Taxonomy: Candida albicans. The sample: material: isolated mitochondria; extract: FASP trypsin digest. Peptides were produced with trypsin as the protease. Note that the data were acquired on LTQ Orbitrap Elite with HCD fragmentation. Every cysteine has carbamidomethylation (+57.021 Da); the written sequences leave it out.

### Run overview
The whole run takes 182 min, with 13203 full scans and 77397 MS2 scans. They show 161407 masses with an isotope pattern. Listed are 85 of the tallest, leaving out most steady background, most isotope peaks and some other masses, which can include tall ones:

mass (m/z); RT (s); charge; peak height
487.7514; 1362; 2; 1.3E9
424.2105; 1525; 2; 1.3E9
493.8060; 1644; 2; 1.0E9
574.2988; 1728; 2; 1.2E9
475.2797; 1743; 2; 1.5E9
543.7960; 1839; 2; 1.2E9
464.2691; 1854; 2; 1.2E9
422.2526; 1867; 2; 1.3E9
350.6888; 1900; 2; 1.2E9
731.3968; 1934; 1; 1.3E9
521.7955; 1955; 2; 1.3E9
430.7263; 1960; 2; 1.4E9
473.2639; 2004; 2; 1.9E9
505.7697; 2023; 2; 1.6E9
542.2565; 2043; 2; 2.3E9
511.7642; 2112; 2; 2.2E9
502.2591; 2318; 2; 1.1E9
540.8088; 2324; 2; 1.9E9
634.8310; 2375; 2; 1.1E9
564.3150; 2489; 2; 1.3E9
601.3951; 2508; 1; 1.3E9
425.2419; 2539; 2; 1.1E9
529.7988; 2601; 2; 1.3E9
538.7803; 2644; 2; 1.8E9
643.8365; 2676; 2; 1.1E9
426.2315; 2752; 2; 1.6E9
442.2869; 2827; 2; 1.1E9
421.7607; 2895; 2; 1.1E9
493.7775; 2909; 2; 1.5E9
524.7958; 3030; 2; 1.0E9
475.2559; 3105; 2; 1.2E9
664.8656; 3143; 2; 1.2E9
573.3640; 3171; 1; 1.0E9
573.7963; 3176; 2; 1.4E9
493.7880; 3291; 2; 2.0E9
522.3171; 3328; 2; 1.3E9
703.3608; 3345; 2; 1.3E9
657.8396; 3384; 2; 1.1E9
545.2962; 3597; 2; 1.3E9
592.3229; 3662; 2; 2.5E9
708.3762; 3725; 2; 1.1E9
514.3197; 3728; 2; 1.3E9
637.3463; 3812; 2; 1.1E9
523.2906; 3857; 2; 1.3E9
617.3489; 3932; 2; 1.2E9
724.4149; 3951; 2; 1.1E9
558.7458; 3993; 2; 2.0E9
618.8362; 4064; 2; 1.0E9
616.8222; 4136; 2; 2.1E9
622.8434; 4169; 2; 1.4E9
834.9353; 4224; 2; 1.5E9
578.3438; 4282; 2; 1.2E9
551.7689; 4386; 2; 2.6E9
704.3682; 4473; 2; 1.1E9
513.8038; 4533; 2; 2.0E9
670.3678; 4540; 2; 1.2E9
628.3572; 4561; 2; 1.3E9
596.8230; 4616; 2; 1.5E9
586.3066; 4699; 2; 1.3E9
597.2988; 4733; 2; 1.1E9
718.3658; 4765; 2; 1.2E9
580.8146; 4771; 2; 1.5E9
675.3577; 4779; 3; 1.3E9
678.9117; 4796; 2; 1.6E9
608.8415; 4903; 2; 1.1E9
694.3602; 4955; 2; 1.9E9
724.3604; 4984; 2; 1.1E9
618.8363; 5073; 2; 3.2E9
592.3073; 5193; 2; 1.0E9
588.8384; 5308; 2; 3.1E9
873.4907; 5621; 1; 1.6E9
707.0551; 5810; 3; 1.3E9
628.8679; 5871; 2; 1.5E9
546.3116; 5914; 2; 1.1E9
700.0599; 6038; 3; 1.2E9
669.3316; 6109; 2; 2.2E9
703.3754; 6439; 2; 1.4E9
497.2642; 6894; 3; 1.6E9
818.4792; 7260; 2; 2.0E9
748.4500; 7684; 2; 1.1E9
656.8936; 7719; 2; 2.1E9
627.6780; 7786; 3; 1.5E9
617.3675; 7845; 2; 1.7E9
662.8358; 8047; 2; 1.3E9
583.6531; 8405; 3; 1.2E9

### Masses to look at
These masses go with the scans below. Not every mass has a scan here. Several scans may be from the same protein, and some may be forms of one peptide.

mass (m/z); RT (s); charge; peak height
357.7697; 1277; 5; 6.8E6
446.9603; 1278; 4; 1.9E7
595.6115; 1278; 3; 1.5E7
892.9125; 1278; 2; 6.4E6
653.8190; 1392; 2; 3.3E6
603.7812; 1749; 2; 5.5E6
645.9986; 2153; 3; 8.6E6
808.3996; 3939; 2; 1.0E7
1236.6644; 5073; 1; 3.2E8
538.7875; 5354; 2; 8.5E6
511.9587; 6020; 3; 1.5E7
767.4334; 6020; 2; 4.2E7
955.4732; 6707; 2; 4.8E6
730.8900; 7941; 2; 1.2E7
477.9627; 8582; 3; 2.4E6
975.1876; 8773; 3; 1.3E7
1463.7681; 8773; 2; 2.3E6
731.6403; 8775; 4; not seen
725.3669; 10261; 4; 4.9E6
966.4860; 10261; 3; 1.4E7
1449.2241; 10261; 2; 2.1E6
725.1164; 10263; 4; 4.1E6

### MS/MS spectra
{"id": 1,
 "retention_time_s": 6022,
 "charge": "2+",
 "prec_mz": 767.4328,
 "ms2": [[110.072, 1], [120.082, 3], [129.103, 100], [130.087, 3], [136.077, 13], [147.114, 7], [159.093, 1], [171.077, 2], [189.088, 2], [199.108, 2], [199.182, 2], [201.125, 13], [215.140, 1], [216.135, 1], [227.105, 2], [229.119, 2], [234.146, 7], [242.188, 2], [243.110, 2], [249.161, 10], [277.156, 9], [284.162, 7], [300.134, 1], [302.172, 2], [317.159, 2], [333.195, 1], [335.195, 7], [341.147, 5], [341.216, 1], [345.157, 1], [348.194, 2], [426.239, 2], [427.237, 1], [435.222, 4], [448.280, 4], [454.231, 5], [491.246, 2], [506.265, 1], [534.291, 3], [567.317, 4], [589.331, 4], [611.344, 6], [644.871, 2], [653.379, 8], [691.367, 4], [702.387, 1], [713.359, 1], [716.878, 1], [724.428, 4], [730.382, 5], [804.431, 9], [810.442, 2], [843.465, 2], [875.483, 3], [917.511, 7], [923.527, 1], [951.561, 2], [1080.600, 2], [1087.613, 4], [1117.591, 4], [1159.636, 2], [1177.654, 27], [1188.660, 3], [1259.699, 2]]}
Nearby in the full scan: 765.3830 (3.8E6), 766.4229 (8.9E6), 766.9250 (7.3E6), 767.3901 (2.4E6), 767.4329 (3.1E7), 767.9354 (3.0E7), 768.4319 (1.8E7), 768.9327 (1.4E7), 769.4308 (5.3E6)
Proposed peptide: DIKPENILYLTSK
Chance of being right: 99%
Fragment annotation: 147.11: y_1, 234.15: y_2, 335.20: y_3, 448.28: y_4, 611.34: y_5, 724.43: y_6, 951.56: y_8, 1080.60: y_9, 1177.65: y_10, 589.33: y_10^2, 653.38: y_11^2, 229.12: b_2, 810.44: b_7, 923.53: b_8, 129.10: y_1-18, 130.09: y_1-17, 216.14: y_2-18, 1159.64: y_10-18, 644.87: y_11-17^2, 201.13: a_2, 284.16: internal-LTS-18, 302.17: internal-LTS, 341.15: internal-PEN, 454.23: internal-PENI, 567.32: internal-PENIL, 730.38: internal-PENILY, 136.08: immonium Y
Likely co-fragmented peptide: IYATGIIGNVVNSSK [z=2] - 277.16: b_2, 348.19: b_3, 435.22: y_4, 506.27: b_5, 534.29: y_5, 804.43: y_8, 917.51: y_9, 1087.61: y_11, 1188.66: y_12, 1259.70: y_13

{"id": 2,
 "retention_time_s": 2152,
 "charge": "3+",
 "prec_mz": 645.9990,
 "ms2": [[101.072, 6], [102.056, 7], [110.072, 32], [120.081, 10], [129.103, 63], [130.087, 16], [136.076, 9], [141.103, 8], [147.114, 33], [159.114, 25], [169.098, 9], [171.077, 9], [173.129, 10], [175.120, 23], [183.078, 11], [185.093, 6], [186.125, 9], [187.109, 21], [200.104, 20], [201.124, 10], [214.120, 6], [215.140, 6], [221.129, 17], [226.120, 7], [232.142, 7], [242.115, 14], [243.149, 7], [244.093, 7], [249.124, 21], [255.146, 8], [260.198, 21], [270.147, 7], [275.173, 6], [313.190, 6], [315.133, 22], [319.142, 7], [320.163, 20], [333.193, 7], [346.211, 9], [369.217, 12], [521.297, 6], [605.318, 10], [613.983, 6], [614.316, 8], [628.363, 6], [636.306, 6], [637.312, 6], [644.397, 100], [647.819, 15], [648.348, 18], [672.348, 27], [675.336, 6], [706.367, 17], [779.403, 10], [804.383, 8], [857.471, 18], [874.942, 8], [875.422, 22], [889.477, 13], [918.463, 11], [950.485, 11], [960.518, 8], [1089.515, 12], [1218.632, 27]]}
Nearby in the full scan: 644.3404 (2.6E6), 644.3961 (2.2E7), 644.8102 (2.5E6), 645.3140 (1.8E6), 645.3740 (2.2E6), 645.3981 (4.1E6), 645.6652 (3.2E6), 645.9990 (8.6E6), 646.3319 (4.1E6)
Proposed peptide: VSSSNNKPTSNLTSEEIK selected as M+1
Chance of being right: 90%
Fragment annotation: 147.11: y_1, 260.20: y_2, 605.32: y_5, 706.37: y_6, 1218.63: y_11, 874.94: y_16^2, 918.46: y_17^2, 187.11: b_2, 129.10: y_1-18, 130.09: y_1-17, 779.40: y_14-17^2, 169.10: b_2-18, 159.11: a_2, 614.32: internal-PTSNLT, 102.06: immonium E

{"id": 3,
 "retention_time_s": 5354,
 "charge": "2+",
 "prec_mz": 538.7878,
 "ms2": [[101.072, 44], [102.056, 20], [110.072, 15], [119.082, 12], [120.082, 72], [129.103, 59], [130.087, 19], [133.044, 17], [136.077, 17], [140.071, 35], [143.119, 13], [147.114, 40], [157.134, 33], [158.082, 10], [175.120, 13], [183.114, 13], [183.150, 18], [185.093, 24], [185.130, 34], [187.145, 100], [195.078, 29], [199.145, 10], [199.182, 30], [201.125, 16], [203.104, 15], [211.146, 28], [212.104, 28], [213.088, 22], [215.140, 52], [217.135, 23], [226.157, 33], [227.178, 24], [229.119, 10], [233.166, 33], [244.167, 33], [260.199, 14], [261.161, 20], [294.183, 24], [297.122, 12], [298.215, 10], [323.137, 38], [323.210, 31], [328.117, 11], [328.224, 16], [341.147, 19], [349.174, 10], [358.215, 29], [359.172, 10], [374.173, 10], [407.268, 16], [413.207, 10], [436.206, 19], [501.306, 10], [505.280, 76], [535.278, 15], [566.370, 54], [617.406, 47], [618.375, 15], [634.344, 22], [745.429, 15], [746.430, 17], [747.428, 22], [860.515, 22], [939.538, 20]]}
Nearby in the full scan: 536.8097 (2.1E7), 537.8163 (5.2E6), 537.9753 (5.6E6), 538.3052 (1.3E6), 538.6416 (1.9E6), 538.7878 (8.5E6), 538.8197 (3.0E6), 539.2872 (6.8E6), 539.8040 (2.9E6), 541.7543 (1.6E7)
Proposed peptide: ETDLLPNFK
Chance of being right: 90%
Fragment annotation: 147.11: y_1, 294.18: y_2, 505.28: y_4, 129.10: y_1-18, 130.09: y_1-17, 213.09: b_2-18, 328.12: b_3-18, 102.06: a_1, 203.10: a_2, 120.08: immonium F
Likely co-fragmented peptide: TLLIVVSSDK [z=2] - 215.14: b_2, 328.22: b_3, 349.17: y_3, 436.21: y_4, 634.34: y_6, 747.43: y_7

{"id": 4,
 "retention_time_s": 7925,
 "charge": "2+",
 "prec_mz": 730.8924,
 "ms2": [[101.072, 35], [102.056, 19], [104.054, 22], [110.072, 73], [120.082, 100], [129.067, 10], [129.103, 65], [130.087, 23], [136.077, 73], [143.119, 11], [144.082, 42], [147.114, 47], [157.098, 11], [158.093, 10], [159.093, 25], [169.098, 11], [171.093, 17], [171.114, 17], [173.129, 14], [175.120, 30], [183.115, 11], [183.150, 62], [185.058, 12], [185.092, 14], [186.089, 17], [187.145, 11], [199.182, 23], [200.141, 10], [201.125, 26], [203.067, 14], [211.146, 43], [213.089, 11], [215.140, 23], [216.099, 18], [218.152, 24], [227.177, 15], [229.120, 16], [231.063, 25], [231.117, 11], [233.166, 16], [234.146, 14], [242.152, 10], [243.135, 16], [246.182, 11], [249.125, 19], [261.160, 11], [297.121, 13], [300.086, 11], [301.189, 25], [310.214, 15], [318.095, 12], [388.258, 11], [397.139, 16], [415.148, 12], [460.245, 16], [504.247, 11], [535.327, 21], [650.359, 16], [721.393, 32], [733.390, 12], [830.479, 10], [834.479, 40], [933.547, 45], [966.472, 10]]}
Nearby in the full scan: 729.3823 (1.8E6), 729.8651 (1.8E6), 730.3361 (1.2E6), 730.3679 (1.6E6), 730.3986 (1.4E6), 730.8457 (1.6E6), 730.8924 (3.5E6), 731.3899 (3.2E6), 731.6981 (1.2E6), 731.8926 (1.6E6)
Proposed peptide: DDSPIVLADFGIAK
Chance of being right: 99%
Fragment annotation: 147.11: y_1, 218.15: y_2, 388.26: y_4, 535.33: y_5, 650.36: y_6, 721.39: y_7, 834.48: y_8, 933.55: y_9, 231.06: b_2, 318.10: b_3, 415.15: b_4, 129.10: y_1-18, 130.09: y_1-17, 200.14: y_2-18, 201.13: y_2-17, 300.09: b_3-18, 397.14: b_4-18, 203.07: a_2, 242.15: internal-GIA, 310.21: internal-PIV, 120.08: immonium F

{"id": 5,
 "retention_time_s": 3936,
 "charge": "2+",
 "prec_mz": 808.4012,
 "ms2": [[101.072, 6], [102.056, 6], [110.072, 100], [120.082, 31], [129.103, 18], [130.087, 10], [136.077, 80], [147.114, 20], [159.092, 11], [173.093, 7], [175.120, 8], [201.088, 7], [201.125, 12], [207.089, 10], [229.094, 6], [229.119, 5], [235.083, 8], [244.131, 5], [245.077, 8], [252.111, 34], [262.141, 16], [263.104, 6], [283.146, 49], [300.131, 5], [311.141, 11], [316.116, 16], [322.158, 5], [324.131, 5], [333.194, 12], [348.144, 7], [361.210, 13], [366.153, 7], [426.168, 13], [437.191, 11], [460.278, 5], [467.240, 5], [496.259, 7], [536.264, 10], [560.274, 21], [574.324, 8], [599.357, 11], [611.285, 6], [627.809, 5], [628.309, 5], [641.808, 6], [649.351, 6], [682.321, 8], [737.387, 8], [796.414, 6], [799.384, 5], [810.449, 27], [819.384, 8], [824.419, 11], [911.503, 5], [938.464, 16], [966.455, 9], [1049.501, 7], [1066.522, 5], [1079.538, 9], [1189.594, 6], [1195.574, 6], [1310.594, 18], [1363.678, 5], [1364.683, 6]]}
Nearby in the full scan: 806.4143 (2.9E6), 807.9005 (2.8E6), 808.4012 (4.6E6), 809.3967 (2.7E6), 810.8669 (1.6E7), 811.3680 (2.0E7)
Proposed peptide: HNNAVIFHADYWK selected as M+1
Chance of being right: 99%
Fragment annotation: 147.11: y_1, 333.19: y_2, 496.26: y_3, 611.29: y_4, 682.32: y_5, 819.38: y_6, 966.46: y_7, 1079.54: y_8, 1363.68: y_11, 252.11: b_2, 366.15: b_3, 437.19: b_4, 536.26: b_5, 649.35: b_6, 796.41: b_7, 467.24: b_8^2, 560.27: b_10^2, 641.81: b_11^2, 129.10: y_1-18, 130.09: y_1-17, 235.08: b_2-17, 348.14: b_3-18, 799.38: p-17^2, 229.09: internal-NN, 300.13: internal-NNA, 324.13: internal-HAD, 110.07: immonium H, 120.08: immonium F, 136.08: immonium Y, 159.09: immonium W, 1364.68: y_11 isotope

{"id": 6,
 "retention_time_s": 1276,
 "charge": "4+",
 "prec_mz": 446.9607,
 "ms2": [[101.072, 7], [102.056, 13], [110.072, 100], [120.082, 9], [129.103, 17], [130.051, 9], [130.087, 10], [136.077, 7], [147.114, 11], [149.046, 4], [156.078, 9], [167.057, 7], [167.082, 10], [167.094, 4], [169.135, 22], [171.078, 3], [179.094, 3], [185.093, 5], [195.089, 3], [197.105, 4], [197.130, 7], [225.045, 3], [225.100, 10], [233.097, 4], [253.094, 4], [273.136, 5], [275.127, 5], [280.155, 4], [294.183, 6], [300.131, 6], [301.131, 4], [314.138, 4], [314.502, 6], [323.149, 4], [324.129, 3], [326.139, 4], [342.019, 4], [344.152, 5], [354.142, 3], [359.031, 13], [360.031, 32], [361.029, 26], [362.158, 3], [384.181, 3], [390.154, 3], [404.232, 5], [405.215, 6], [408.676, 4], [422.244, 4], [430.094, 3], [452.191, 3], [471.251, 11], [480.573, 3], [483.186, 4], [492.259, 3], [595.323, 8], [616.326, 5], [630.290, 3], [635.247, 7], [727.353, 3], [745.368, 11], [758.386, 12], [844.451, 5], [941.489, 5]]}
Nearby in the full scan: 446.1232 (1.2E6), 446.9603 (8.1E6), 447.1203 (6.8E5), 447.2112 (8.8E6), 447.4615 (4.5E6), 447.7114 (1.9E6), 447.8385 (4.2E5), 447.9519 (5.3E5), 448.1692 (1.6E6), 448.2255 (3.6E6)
Proposed peptide: (+42.01)-STDHHSHPVEGHQFK
Chance of being right: 99%
Fragment annotation: 147.11: y_1, 294.18: y_2, 422.24: y_3, 280.16: y_4^2, 616.33: y_5, 745.37: y_6, 941.49: y_8, 471.25: y_8^2, 314.50: y_8^3, 480.57: y_12^3, 130.05: b_1, 483.19: b_4, 354.14: b_6^2, 129.10: y_1-18, 130.09: y_1-17, 404.23: y_3-18, 405.22: y_3-17, 727.35: y_6-18, 102.06: a_1, 167.09: internal-GH-28, 169.14: internal-PV-28, 195.09: internal-GH, 197.11: internal-HS-28, 197.13: internal-PV, 225.10: internal-HS, 253.09: internal-DH, 275.13: internal-HH, 323.15: internal-GHQ, 344.15: internal-HHS-18, 362.16: internal-HHS, 390.15: internal-DHH, 452.19: internal-EGHQ, 101.07: immonium Q, 110.07: immonium H, 120.08: immonium F

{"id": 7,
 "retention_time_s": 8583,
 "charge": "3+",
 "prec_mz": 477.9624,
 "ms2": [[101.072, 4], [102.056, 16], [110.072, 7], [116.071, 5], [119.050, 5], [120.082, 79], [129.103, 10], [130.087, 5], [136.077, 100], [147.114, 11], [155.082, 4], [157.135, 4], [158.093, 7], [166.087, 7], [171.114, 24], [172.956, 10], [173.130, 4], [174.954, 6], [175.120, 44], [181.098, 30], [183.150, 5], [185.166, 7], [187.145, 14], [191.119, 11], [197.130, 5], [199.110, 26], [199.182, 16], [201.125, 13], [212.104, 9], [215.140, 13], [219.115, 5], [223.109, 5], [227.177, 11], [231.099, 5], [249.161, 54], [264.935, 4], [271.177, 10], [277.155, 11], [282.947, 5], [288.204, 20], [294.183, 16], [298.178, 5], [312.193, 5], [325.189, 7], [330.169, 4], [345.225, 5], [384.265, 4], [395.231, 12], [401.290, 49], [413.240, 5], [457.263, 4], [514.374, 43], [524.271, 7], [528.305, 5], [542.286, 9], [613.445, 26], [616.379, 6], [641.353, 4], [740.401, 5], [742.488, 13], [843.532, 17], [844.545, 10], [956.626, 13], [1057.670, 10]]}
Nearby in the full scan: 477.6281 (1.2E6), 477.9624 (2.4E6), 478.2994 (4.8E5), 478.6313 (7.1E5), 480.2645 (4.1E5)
Proposed peptide: unassigned

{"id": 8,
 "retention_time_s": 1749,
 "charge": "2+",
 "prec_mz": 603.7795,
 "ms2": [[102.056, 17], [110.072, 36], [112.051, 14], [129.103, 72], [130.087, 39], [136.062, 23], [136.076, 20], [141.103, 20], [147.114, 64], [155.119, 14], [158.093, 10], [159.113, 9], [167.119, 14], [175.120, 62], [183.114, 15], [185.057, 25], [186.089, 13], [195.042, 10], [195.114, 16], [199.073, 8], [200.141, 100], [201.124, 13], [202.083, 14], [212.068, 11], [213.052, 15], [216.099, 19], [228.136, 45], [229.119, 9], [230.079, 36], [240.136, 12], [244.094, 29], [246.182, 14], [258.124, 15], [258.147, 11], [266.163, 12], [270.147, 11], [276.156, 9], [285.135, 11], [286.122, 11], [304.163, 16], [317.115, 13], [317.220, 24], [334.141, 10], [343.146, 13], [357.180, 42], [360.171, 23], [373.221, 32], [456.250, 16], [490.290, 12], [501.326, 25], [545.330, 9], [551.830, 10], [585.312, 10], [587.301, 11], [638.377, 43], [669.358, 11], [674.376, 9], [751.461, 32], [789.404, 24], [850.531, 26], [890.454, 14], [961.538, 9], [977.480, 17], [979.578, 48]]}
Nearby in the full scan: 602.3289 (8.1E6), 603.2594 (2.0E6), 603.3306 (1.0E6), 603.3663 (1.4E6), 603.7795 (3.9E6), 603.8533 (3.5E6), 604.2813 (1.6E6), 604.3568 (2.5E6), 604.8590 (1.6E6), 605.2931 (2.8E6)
Proposed peptide: DNSTDEEVAVK
Chance of being right: 99%
Fragment annotation: 147.11: y_1, 246.18: y_2, 317.22: y_3, 545.33: y_5, 674.38: y_6, 789.40: y_7, 890.45: y_8, 977.48: y_9, 230.08: b_2, 317.12: b_3, 129.10: y_1-18, 130.09: y_1-17, 212.07: b_2-18, 213.05: b_2-17, 202.08: a_2, 102.06: immonium E
Likely co-fragmented peptide: NIEVLHKPTR [z=2] - 175.12: y_1, 228.14: b_2, 357.18: b_3, 373.22: y_3, 456.25: b_4, 638.38: y_5, 751.46: y_6, 850.53: y_7, 979.58: y_8

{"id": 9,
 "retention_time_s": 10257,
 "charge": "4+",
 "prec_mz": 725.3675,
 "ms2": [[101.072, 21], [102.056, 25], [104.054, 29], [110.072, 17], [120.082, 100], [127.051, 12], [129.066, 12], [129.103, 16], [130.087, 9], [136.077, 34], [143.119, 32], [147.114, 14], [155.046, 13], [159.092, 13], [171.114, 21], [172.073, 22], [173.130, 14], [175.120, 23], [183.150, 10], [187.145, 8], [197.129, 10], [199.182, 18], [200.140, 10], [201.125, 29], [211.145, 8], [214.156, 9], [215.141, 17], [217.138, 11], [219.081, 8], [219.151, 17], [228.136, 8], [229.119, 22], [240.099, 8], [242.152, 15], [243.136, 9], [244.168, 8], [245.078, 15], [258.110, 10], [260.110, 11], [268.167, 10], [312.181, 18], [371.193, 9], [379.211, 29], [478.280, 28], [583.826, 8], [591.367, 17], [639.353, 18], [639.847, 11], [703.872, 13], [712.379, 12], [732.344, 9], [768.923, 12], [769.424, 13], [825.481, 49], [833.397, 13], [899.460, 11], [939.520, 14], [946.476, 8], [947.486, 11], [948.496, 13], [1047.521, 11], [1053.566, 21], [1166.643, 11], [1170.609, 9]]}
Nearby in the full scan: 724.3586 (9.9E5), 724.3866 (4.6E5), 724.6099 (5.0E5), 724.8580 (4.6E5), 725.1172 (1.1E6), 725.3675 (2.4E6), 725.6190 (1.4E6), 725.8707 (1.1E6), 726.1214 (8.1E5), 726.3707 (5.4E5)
Proposed peptide: GNESMIIDEMQLLEQLNNPHIVGFR selected as M+1
Chance of being right: 98%
Fragment annotation: 175.12: y_1, 379.21: y_3, 478.28: y_4, 591.37: y_5, 825.48: y_7, 939.52: y_8, 1053.57: y_9, 1166.64: y_10, 583.83: y_10^2, 712.38: y_12^2, 768.92: y_13^2, 947.49: y_24^3, 172.07: b_2, 639.35: y_11-17^2, 703.87: y_12-17^2, 155.05: b_2-17, 200.14: internal-LN-28, 201.13: internal-ID-28, 214.16: internal-QL-28, 215.14: internal-LE-28, 219.08: internal-SM, 228.14: internal-LN, 229.12: internal-ID, 240.10: internal-EQ-18, 242.15: internal-QL, 243.14: internal-LE, 245.08: internal-DE, 258.11: internal-EQ, 260.11: internal-MQ, 371.19: internal-LEQ, 101.07: immonium Q, 102.06: immonium E, 104.05: immonium M, 110.07: immonium H, 120.08: immonium F, 769.42: y_13^2 isotope

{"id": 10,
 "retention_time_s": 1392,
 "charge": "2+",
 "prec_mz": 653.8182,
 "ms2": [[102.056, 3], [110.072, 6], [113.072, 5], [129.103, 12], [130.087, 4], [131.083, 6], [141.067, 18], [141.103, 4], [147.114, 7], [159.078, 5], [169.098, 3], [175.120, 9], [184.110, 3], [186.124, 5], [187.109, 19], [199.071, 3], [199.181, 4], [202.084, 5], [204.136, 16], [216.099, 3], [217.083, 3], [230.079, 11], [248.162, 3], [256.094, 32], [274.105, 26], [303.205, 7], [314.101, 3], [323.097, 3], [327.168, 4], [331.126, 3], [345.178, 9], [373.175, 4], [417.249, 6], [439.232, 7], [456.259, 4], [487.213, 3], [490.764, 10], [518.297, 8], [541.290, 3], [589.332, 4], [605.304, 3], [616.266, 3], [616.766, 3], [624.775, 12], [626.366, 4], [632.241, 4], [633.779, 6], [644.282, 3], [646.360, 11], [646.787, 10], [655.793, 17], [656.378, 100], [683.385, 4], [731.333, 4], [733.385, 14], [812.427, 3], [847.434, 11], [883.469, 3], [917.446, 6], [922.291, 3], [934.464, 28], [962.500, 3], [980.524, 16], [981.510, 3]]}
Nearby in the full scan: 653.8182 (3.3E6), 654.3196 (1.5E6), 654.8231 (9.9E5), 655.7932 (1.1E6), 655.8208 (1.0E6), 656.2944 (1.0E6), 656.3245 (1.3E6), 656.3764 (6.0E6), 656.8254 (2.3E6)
Proposed peptide: GTDVSNSGATNVGK
Chance of being right: 99%
Fragment annotation: 147.11: y_1, 204.14: y_2, 303.21: y_3, 417.25: y_4, 518.30: y_5, 589.33: y_6, 646.36: y_7, 733.39: y_8, 847.43: y_9, 934.46: y_10, 159.08: b_2, 274.11: b_3, 373.18: b_4, 129.10: y_1-18, 130.09: y_1-17, 186.12: y_2-18, 187.11: y_2-17, 917.45: y_10-17, 141.07: b_2-18, 256.09: b_3-18, 131.08: a_2, 345.18: a_4, 199.07: internal-TD-18, 202.08: internal-SN, 216.10: internal-TN, 217.08: internal-TD

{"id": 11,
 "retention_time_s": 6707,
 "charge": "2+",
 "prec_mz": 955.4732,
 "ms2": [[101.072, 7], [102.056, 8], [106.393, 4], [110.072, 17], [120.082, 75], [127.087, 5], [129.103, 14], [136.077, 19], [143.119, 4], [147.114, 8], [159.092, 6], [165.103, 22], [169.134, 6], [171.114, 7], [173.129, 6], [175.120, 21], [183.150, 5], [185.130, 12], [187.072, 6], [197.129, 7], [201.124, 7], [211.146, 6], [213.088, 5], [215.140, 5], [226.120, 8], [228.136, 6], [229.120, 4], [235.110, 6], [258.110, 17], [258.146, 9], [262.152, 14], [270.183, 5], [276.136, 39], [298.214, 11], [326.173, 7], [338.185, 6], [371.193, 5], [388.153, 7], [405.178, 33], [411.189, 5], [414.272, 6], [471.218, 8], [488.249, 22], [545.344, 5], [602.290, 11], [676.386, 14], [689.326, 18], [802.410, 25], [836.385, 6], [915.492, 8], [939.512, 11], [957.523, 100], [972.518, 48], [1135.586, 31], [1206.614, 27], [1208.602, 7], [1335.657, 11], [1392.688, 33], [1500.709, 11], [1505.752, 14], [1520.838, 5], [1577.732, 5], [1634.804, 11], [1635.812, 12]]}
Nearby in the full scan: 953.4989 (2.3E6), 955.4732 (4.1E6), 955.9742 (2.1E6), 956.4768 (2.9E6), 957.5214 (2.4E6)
Proposed peptide: FQELGEAYGILSNPESR
Chance of being right: 99%
Fragment annotation: 175.12: y_1, 262.15: y_2, 488.25: y_4, 602.29: y_5, 689.33: y_6, 802.41: y_7, 915.49: y_8, 972.52: y_9, 1135.59: y_10, 1206.61: y_11, 1335.66: y_12, 1392.69: y_13, 1505.75: y_14, 1634.80: y_15, 276.14: b_2, 405.18: b_3, 471.22: y_4-17, 388.15: b_3-17, 143.12: internal-LG-28, 171.11: internal-LG, 173.13: internal-LS-28, 187.07: internal-GE, 201.12: internal-LS, 235.11: internal-AY, 258.11: internal-QE, 371.19: internal-QEL, 101.07: immonium Q, 102.06: immonium E, 120.08: immonium F, 136.08: immonium Y, 1635.81: y_15 isotope

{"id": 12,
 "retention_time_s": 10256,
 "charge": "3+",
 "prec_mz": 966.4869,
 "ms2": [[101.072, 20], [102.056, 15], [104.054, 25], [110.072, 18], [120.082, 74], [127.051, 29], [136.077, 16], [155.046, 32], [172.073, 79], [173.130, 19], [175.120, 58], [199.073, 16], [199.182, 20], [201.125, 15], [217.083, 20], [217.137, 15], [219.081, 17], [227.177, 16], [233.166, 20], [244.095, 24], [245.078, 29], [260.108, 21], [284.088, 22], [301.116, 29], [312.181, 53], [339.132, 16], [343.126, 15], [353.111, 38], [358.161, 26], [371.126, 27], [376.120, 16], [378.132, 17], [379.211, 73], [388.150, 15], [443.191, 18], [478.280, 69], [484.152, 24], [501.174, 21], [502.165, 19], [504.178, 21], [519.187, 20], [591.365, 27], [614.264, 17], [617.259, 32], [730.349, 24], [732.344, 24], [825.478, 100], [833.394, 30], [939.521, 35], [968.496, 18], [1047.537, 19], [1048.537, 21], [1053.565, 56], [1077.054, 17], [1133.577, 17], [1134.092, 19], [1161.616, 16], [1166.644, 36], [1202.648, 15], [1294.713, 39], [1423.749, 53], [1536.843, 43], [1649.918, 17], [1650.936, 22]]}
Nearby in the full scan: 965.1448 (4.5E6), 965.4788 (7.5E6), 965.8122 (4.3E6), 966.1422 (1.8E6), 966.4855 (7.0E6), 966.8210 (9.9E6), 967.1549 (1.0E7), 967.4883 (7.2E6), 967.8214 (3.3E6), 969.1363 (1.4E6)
Proposed peptide: GNESMIIDEMQLLEQLNNPHIVGFR
Chance of being right: 99%
Fragment annotation: 175.12: y_1, 379.21: y_3, 478.28: y_4, 591.37: y_5, 825.48: y_7, 939.52: y_8, 1053.57: y_9, 1166.64: y_10, 1294.71: y_11, 1423.75: y_12, 1536.84: y_13, 1649.92: y_14, 1077.05: y_18^2, 172.07: b_2, 301.12: b_3, 388.15: b_4, 519.19: b_5, 155.05: b_2-17, 284.09: b_3-17, 371.13: b_4-17, 501.17: b_5-18, 502.17: b_5-17, 614.26: b_6-18, 199.07: internal-ES-18, 199.18: internal-II-28, 217.08: internal-ES, 219.08: internal-SM, 227.18: internal-II, 244.10: internal-NE, 245.08: internal-DE, 260.11: internal-MQ, 358.16: internal-IDE, 376.12: internal-DEM, 504.18: internal-DEMQ, 101.07: immonium Q, 102.06: immonium E, 104.05: immonium M, 110.07: immonium H, 120.08: immonium F

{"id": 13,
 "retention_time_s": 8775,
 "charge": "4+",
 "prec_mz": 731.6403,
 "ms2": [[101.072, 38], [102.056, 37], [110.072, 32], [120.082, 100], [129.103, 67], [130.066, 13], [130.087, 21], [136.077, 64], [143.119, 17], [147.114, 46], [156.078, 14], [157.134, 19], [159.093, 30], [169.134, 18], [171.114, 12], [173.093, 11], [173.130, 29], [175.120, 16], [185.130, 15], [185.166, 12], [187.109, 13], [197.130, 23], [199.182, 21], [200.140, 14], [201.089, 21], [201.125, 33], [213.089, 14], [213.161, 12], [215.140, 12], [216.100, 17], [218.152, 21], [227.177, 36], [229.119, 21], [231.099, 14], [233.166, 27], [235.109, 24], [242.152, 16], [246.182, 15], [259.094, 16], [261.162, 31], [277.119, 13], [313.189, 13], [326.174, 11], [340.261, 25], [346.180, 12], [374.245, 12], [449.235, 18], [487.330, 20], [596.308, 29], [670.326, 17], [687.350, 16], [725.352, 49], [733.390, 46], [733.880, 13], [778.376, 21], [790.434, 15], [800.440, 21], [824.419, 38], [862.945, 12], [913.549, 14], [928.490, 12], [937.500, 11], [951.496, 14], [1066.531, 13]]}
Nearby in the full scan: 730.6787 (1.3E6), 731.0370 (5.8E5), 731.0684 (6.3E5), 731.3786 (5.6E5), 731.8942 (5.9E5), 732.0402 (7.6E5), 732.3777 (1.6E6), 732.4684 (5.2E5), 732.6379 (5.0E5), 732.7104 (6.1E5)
Proposed peptide: ALQFNPDNRPTATELLNDPWLVSIAK
Chance of being right: 90%
Fragment annotation: 147.11: y_1, 218.15: y_2, 913.55: y_8, 951.50: y_25^3, 185.13: b_2, 313.19: b_3, 778.38: b_14^2, 129.10: y_1-18, 130.09: y_1-17, 200.14: y_2-18, 201.13: y_2-17, 157.13: a_2, 101.07: immonium Q, 102.06: immonium E, 120.08: immonium F, 159.09: immonium W

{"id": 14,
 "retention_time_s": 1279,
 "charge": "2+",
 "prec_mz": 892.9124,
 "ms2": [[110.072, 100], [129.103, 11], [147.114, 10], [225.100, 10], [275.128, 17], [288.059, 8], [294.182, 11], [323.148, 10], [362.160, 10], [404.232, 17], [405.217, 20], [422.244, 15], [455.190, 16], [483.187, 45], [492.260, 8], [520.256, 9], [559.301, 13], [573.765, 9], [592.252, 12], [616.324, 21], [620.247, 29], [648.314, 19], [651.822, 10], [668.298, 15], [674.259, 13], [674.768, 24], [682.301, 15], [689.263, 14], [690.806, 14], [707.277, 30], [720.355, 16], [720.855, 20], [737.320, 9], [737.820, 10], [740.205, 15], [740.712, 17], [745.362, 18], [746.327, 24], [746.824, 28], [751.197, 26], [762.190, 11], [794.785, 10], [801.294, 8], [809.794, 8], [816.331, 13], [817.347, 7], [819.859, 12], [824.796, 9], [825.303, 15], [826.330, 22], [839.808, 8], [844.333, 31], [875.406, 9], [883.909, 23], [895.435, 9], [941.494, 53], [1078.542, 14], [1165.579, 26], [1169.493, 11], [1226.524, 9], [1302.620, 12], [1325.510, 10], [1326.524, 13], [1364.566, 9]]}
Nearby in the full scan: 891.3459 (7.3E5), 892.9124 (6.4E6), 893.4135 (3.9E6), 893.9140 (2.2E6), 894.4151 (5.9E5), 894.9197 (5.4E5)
Same neutral mass as scan 6, at another charge and at about the same time. Shared peaks include that scan's b_4, y_1, y_2, y_3, y_5, y_6 and y_8.
Proposed peptide: (+42.01)-STDHHSHPVEGHQFK
Chance of being right: 99%
Fragment annotation: 147.11: y_1, 294.18: y_2, 422.24: y_3, 559.30: y_4, 616.32: y_5, 745.36: y_6, 941.49: y_8, 1078.54: y_9, 1165.58: y_10, 1302.62: y_11, 651.82: y_11^2, 720.36: y_12^2, 483.19: b_4, 620.25: b_5, 707.28: b_6, 844.33: b_7, 1169.49: b_10, 1226.52: b_11, 682.30: b_12^2, 746.33: b_13^2, 819.86: b_14^2, 129.10: y_1-18, 404.23: y_3-18, 405.22: y_3-17, 689.26: b_6-18, 826.33: b_7-18, 737.32: b_13-18^2, 737.82: b_13-17^2, 455.19: a_4, 592.25: a_5, 883.91: p-18^2, 225.10: internal-HS, 275.13: internal-HH, 323.15: internal-GHQ, 362.16: internal-HHS, 520.26: internal-PVEGH, 648.31: internal-PVEGHQ, 110.07: immonium H, 720.86: y_12^2 isotope, 746.82: b_13^2 isotope

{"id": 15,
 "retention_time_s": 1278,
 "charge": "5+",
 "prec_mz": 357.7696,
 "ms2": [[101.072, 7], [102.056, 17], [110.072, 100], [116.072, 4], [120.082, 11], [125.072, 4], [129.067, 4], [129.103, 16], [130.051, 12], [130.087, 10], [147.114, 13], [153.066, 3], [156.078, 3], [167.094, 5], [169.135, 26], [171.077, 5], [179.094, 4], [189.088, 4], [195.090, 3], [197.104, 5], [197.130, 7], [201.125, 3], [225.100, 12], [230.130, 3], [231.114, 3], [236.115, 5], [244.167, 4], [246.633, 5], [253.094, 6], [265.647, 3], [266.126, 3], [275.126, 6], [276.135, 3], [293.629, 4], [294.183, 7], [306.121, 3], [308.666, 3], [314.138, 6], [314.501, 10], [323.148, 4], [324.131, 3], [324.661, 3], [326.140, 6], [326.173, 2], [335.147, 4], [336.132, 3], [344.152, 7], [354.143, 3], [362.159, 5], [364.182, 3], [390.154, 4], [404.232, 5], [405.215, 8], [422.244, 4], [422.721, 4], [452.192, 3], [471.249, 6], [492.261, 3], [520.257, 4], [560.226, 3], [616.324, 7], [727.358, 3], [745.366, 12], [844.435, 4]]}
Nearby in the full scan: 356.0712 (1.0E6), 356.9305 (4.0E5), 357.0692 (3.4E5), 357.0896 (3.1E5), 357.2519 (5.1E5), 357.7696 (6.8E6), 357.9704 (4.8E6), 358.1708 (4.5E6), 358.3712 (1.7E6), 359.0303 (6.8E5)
The same neutral mass as scan 14, in a different charge state and at about the same time. The peaks in common include that scan's y_1, y_2, y_3, y_5 and y_6.
Proposed peptide: (+42.01)-STDHHSHPVEGHQFK
Chance of being right: 99%
Fragment annotation: 147.11: y_1, 294.18: y_2, 422.24: y_3, 616.32: y_5, 308.67: y_5^2, 745.37: y_6, 844.44: y_7, 422.72: y_7^2, 471.25: y_8^2, 314.50: y_8^3, 130.05: b_1, 354.14: b_6^2, 129.10: y_1-18, 130.09: y_1-17, 404.23: y_3-18, 405.22: y_3-17, 727.36: y_6-18, 364.18: y_6-18^2, 102.06: a_1, 167.09: internal-GH-28, 169.14: internal-PV-28, 195.09: internal-GH, 197.10: internal-HS-28, 197.13: internal-PV, 225.10: internal-HS, 253.09: internal-DH, 266.13: internal-HQ, 275.13: internal-HH, 276.14: internal-QF, 306.12: internal-EGH-18, 323.15: internal-GHQ, 324.13: internal-EGH, 326.17: internal-PVE, 344.15: internal-HHS-18, 362.16: internal-HHS, 390.15: internal-DHH, 452.19: internal-EGHQ, 520.26: internal-PVEGH, 101.07: immonium Q, 110.07: immonium H, 120.08: immonium F

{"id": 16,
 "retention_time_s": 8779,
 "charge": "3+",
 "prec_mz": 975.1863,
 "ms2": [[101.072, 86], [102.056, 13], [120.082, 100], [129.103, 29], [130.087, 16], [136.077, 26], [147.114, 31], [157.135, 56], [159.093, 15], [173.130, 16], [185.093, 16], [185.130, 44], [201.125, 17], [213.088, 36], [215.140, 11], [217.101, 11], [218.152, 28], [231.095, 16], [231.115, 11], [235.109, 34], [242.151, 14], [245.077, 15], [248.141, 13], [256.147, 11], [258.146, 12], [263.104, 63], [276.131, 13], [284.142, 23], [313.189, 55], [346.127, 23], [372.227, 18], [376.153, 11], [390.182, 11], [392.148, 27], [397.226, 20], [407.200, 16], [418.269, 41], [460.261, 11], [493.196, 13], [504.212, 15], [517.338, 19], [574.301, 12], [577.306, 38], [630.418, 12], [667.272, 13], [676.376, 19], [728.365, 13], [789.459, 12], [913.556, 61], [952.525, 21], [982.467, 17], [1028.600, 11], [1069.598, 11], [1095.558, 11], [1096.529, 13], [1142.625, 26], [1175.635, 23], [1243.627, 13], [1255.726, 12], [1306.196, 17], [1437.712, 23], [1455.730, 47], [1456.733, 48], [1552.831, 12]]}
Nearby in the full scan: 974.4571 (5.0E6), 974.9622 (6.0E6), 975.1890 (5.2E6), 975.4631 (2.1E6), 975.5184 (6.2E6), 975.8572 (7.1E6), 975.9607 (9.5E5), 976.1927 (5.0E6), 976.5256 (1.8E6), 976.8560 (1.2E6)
The same neutral mass as scan 13, in a different charge state and at about the same time. The peaks in common include scan 13's b_2, b_3, y_1, y_2 and y_8.
Proposed peptide: ALQFNPDNRPTATELLNDPWLVSIAK
Chance of being right: 99%
Fragment annotation: 147.11: y_1, 218.15: y_2, 418.27: y_4, 517.34: y_5, 630.42: y_6, 913.56: y_8, 1028.60: y_9, 1142.63: y_10, 1255.73: y_11, 1069.60: y_19^2, 1175.64: y_21^2, 1306.20: y_23^2, 185.13: b_2, 313.19: b_3, 460.26: b_4, 574.30: b_5, 129.10: y_1-18, 130.09: y_1-17, 201.13: y_2-17, 157.14: a_2, 185.09: internal-PD-28, 213.09: internal-PD, 242.15: internal-LQ, 256.15: internal-PW-28, 284.14: internal-PW, 390.18: internal-QFN, 397.23: internal-PWL, 101.07: immonium Q, 102.06: immonium E, 120.08: immonium F, 159.09: immonium W

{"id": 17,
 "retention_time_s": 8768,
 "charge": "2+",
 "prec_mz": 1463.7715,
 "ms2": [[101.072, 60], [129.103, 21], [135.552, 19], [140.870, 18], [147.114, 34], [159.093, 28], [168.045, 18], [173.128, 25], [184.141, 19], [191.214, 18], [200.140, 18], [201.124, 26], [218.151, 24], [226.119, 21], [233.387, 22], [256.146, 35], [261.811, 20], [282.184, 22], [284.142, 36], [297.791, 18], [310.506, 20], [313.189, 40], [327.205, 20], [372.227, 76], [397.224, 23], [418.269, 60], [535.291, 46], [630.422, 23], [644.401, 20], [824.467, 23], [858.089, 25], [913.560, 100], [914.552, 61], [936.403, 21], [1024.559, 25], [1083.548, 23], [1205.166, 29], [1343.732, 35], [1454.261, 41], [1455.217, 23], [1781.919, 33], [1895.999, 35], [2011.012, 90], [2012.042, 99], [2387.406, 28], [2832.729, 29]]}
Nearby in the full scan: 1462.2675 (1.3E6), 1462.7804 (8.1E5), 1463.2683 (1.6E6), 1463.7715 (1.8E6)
Proposed peptide: ALQFNPDNRPTATELLNDPWLVSIAK selected as M+3
Chance of being right: 90%
Fragment annotation: 147.11: y_1, 218.15: y_2, 418.27: y_4, 630.42: y_6, 913.56: y_8, 313.19: b_3, 1781.92: b_16, 1896.00: b_17, 2011.01: b_18, 129.10: y_1-18, 200.14: y_2-18, 201.12: y_2-17, 397.22: internal-PWL, 101.07: immonium Q, 159.09: immonium W

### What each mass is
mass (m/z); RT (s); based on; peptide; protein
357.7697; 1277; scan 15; (+42.01)-STDHHSHPVEGHQFK; CMK2
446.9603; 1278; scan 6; (+42.01)-STDHHSHPVEGHQFK; CMK2
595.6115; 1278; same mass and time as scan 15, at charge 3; (+42.01)-STDHHSHPVEGHQFK; CMK2
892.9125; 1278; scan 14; (+42.01)-STDHHSHPVEGHQFK; CMK2
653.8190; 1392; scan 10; GTDVSNSGATNVGK; CMK2
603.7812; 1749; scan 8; DNSTDEEVAVK; CMK2
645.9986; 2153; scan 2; VSSSNNKPTSNLTSEEIK selected as M+1; J domain-containing protein (Q5A441)
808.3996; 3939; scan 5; HNNAVIFHADYWK selected as M+1; CMK2
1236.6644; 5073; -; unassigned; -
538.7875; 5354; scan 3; ETDLLPNFK; CMK2
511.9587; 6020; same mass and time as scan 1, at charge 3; DIKPENILYLTSK; CMK2
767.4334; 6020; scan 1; DIKPENILYLTSK; CMK2
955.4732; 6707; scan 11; FQELGEAYGILSNPESR; J domain-containing protein (Q5A441)
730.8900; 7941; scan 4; DDSPIVLADFGIAK; CMK2
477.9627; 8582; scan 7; unassigned; -
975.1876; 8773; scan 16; ALQFNPDNRPTATELLNDPWLVSIAK; CMK2
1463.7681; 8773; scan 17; ALQFNPDNRPTATELLNDPWLVSIAK selected as M+3; CMK2
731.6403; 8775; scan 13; ALQFNPDNRPTATELLNDPWLVSIAK; CMK2
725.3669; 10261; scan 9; GNESMIIDEMQLLEQLNNPHIVGFR selected as M+1; CMK2
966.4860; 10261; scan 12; GNESMIIDEMQLLEQLNNPHIVGFR; CMK2
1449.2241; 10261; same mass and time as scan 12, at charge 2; GNESMIIDEMQLLEQLNNPHIVGFR; CMK2
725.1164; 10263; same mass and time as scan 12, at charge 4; GNESMIIDEMQLLEQLNNPHIVGFR; CMK2

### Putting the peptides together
- Scans 1, 3, 4, 5, 6, 8, 9, 10, 12, 13, 14, 15, 16 and 17: 9 peptides of calcium/calmodulin-dependent protein kinase (CMK2, Q59XV1). These scans cover residues 2-16, 54-64, 73-97, 156-182, 248-260, 273-298, 302-310 and 422-435 of its 477 residues.
- Scans 2 and 11: 2 peptides of J domain-containing protein (CAALFM_C405810WA, Q5A441). These scans cover residues 48-64 and 168-185 of its 461 residues.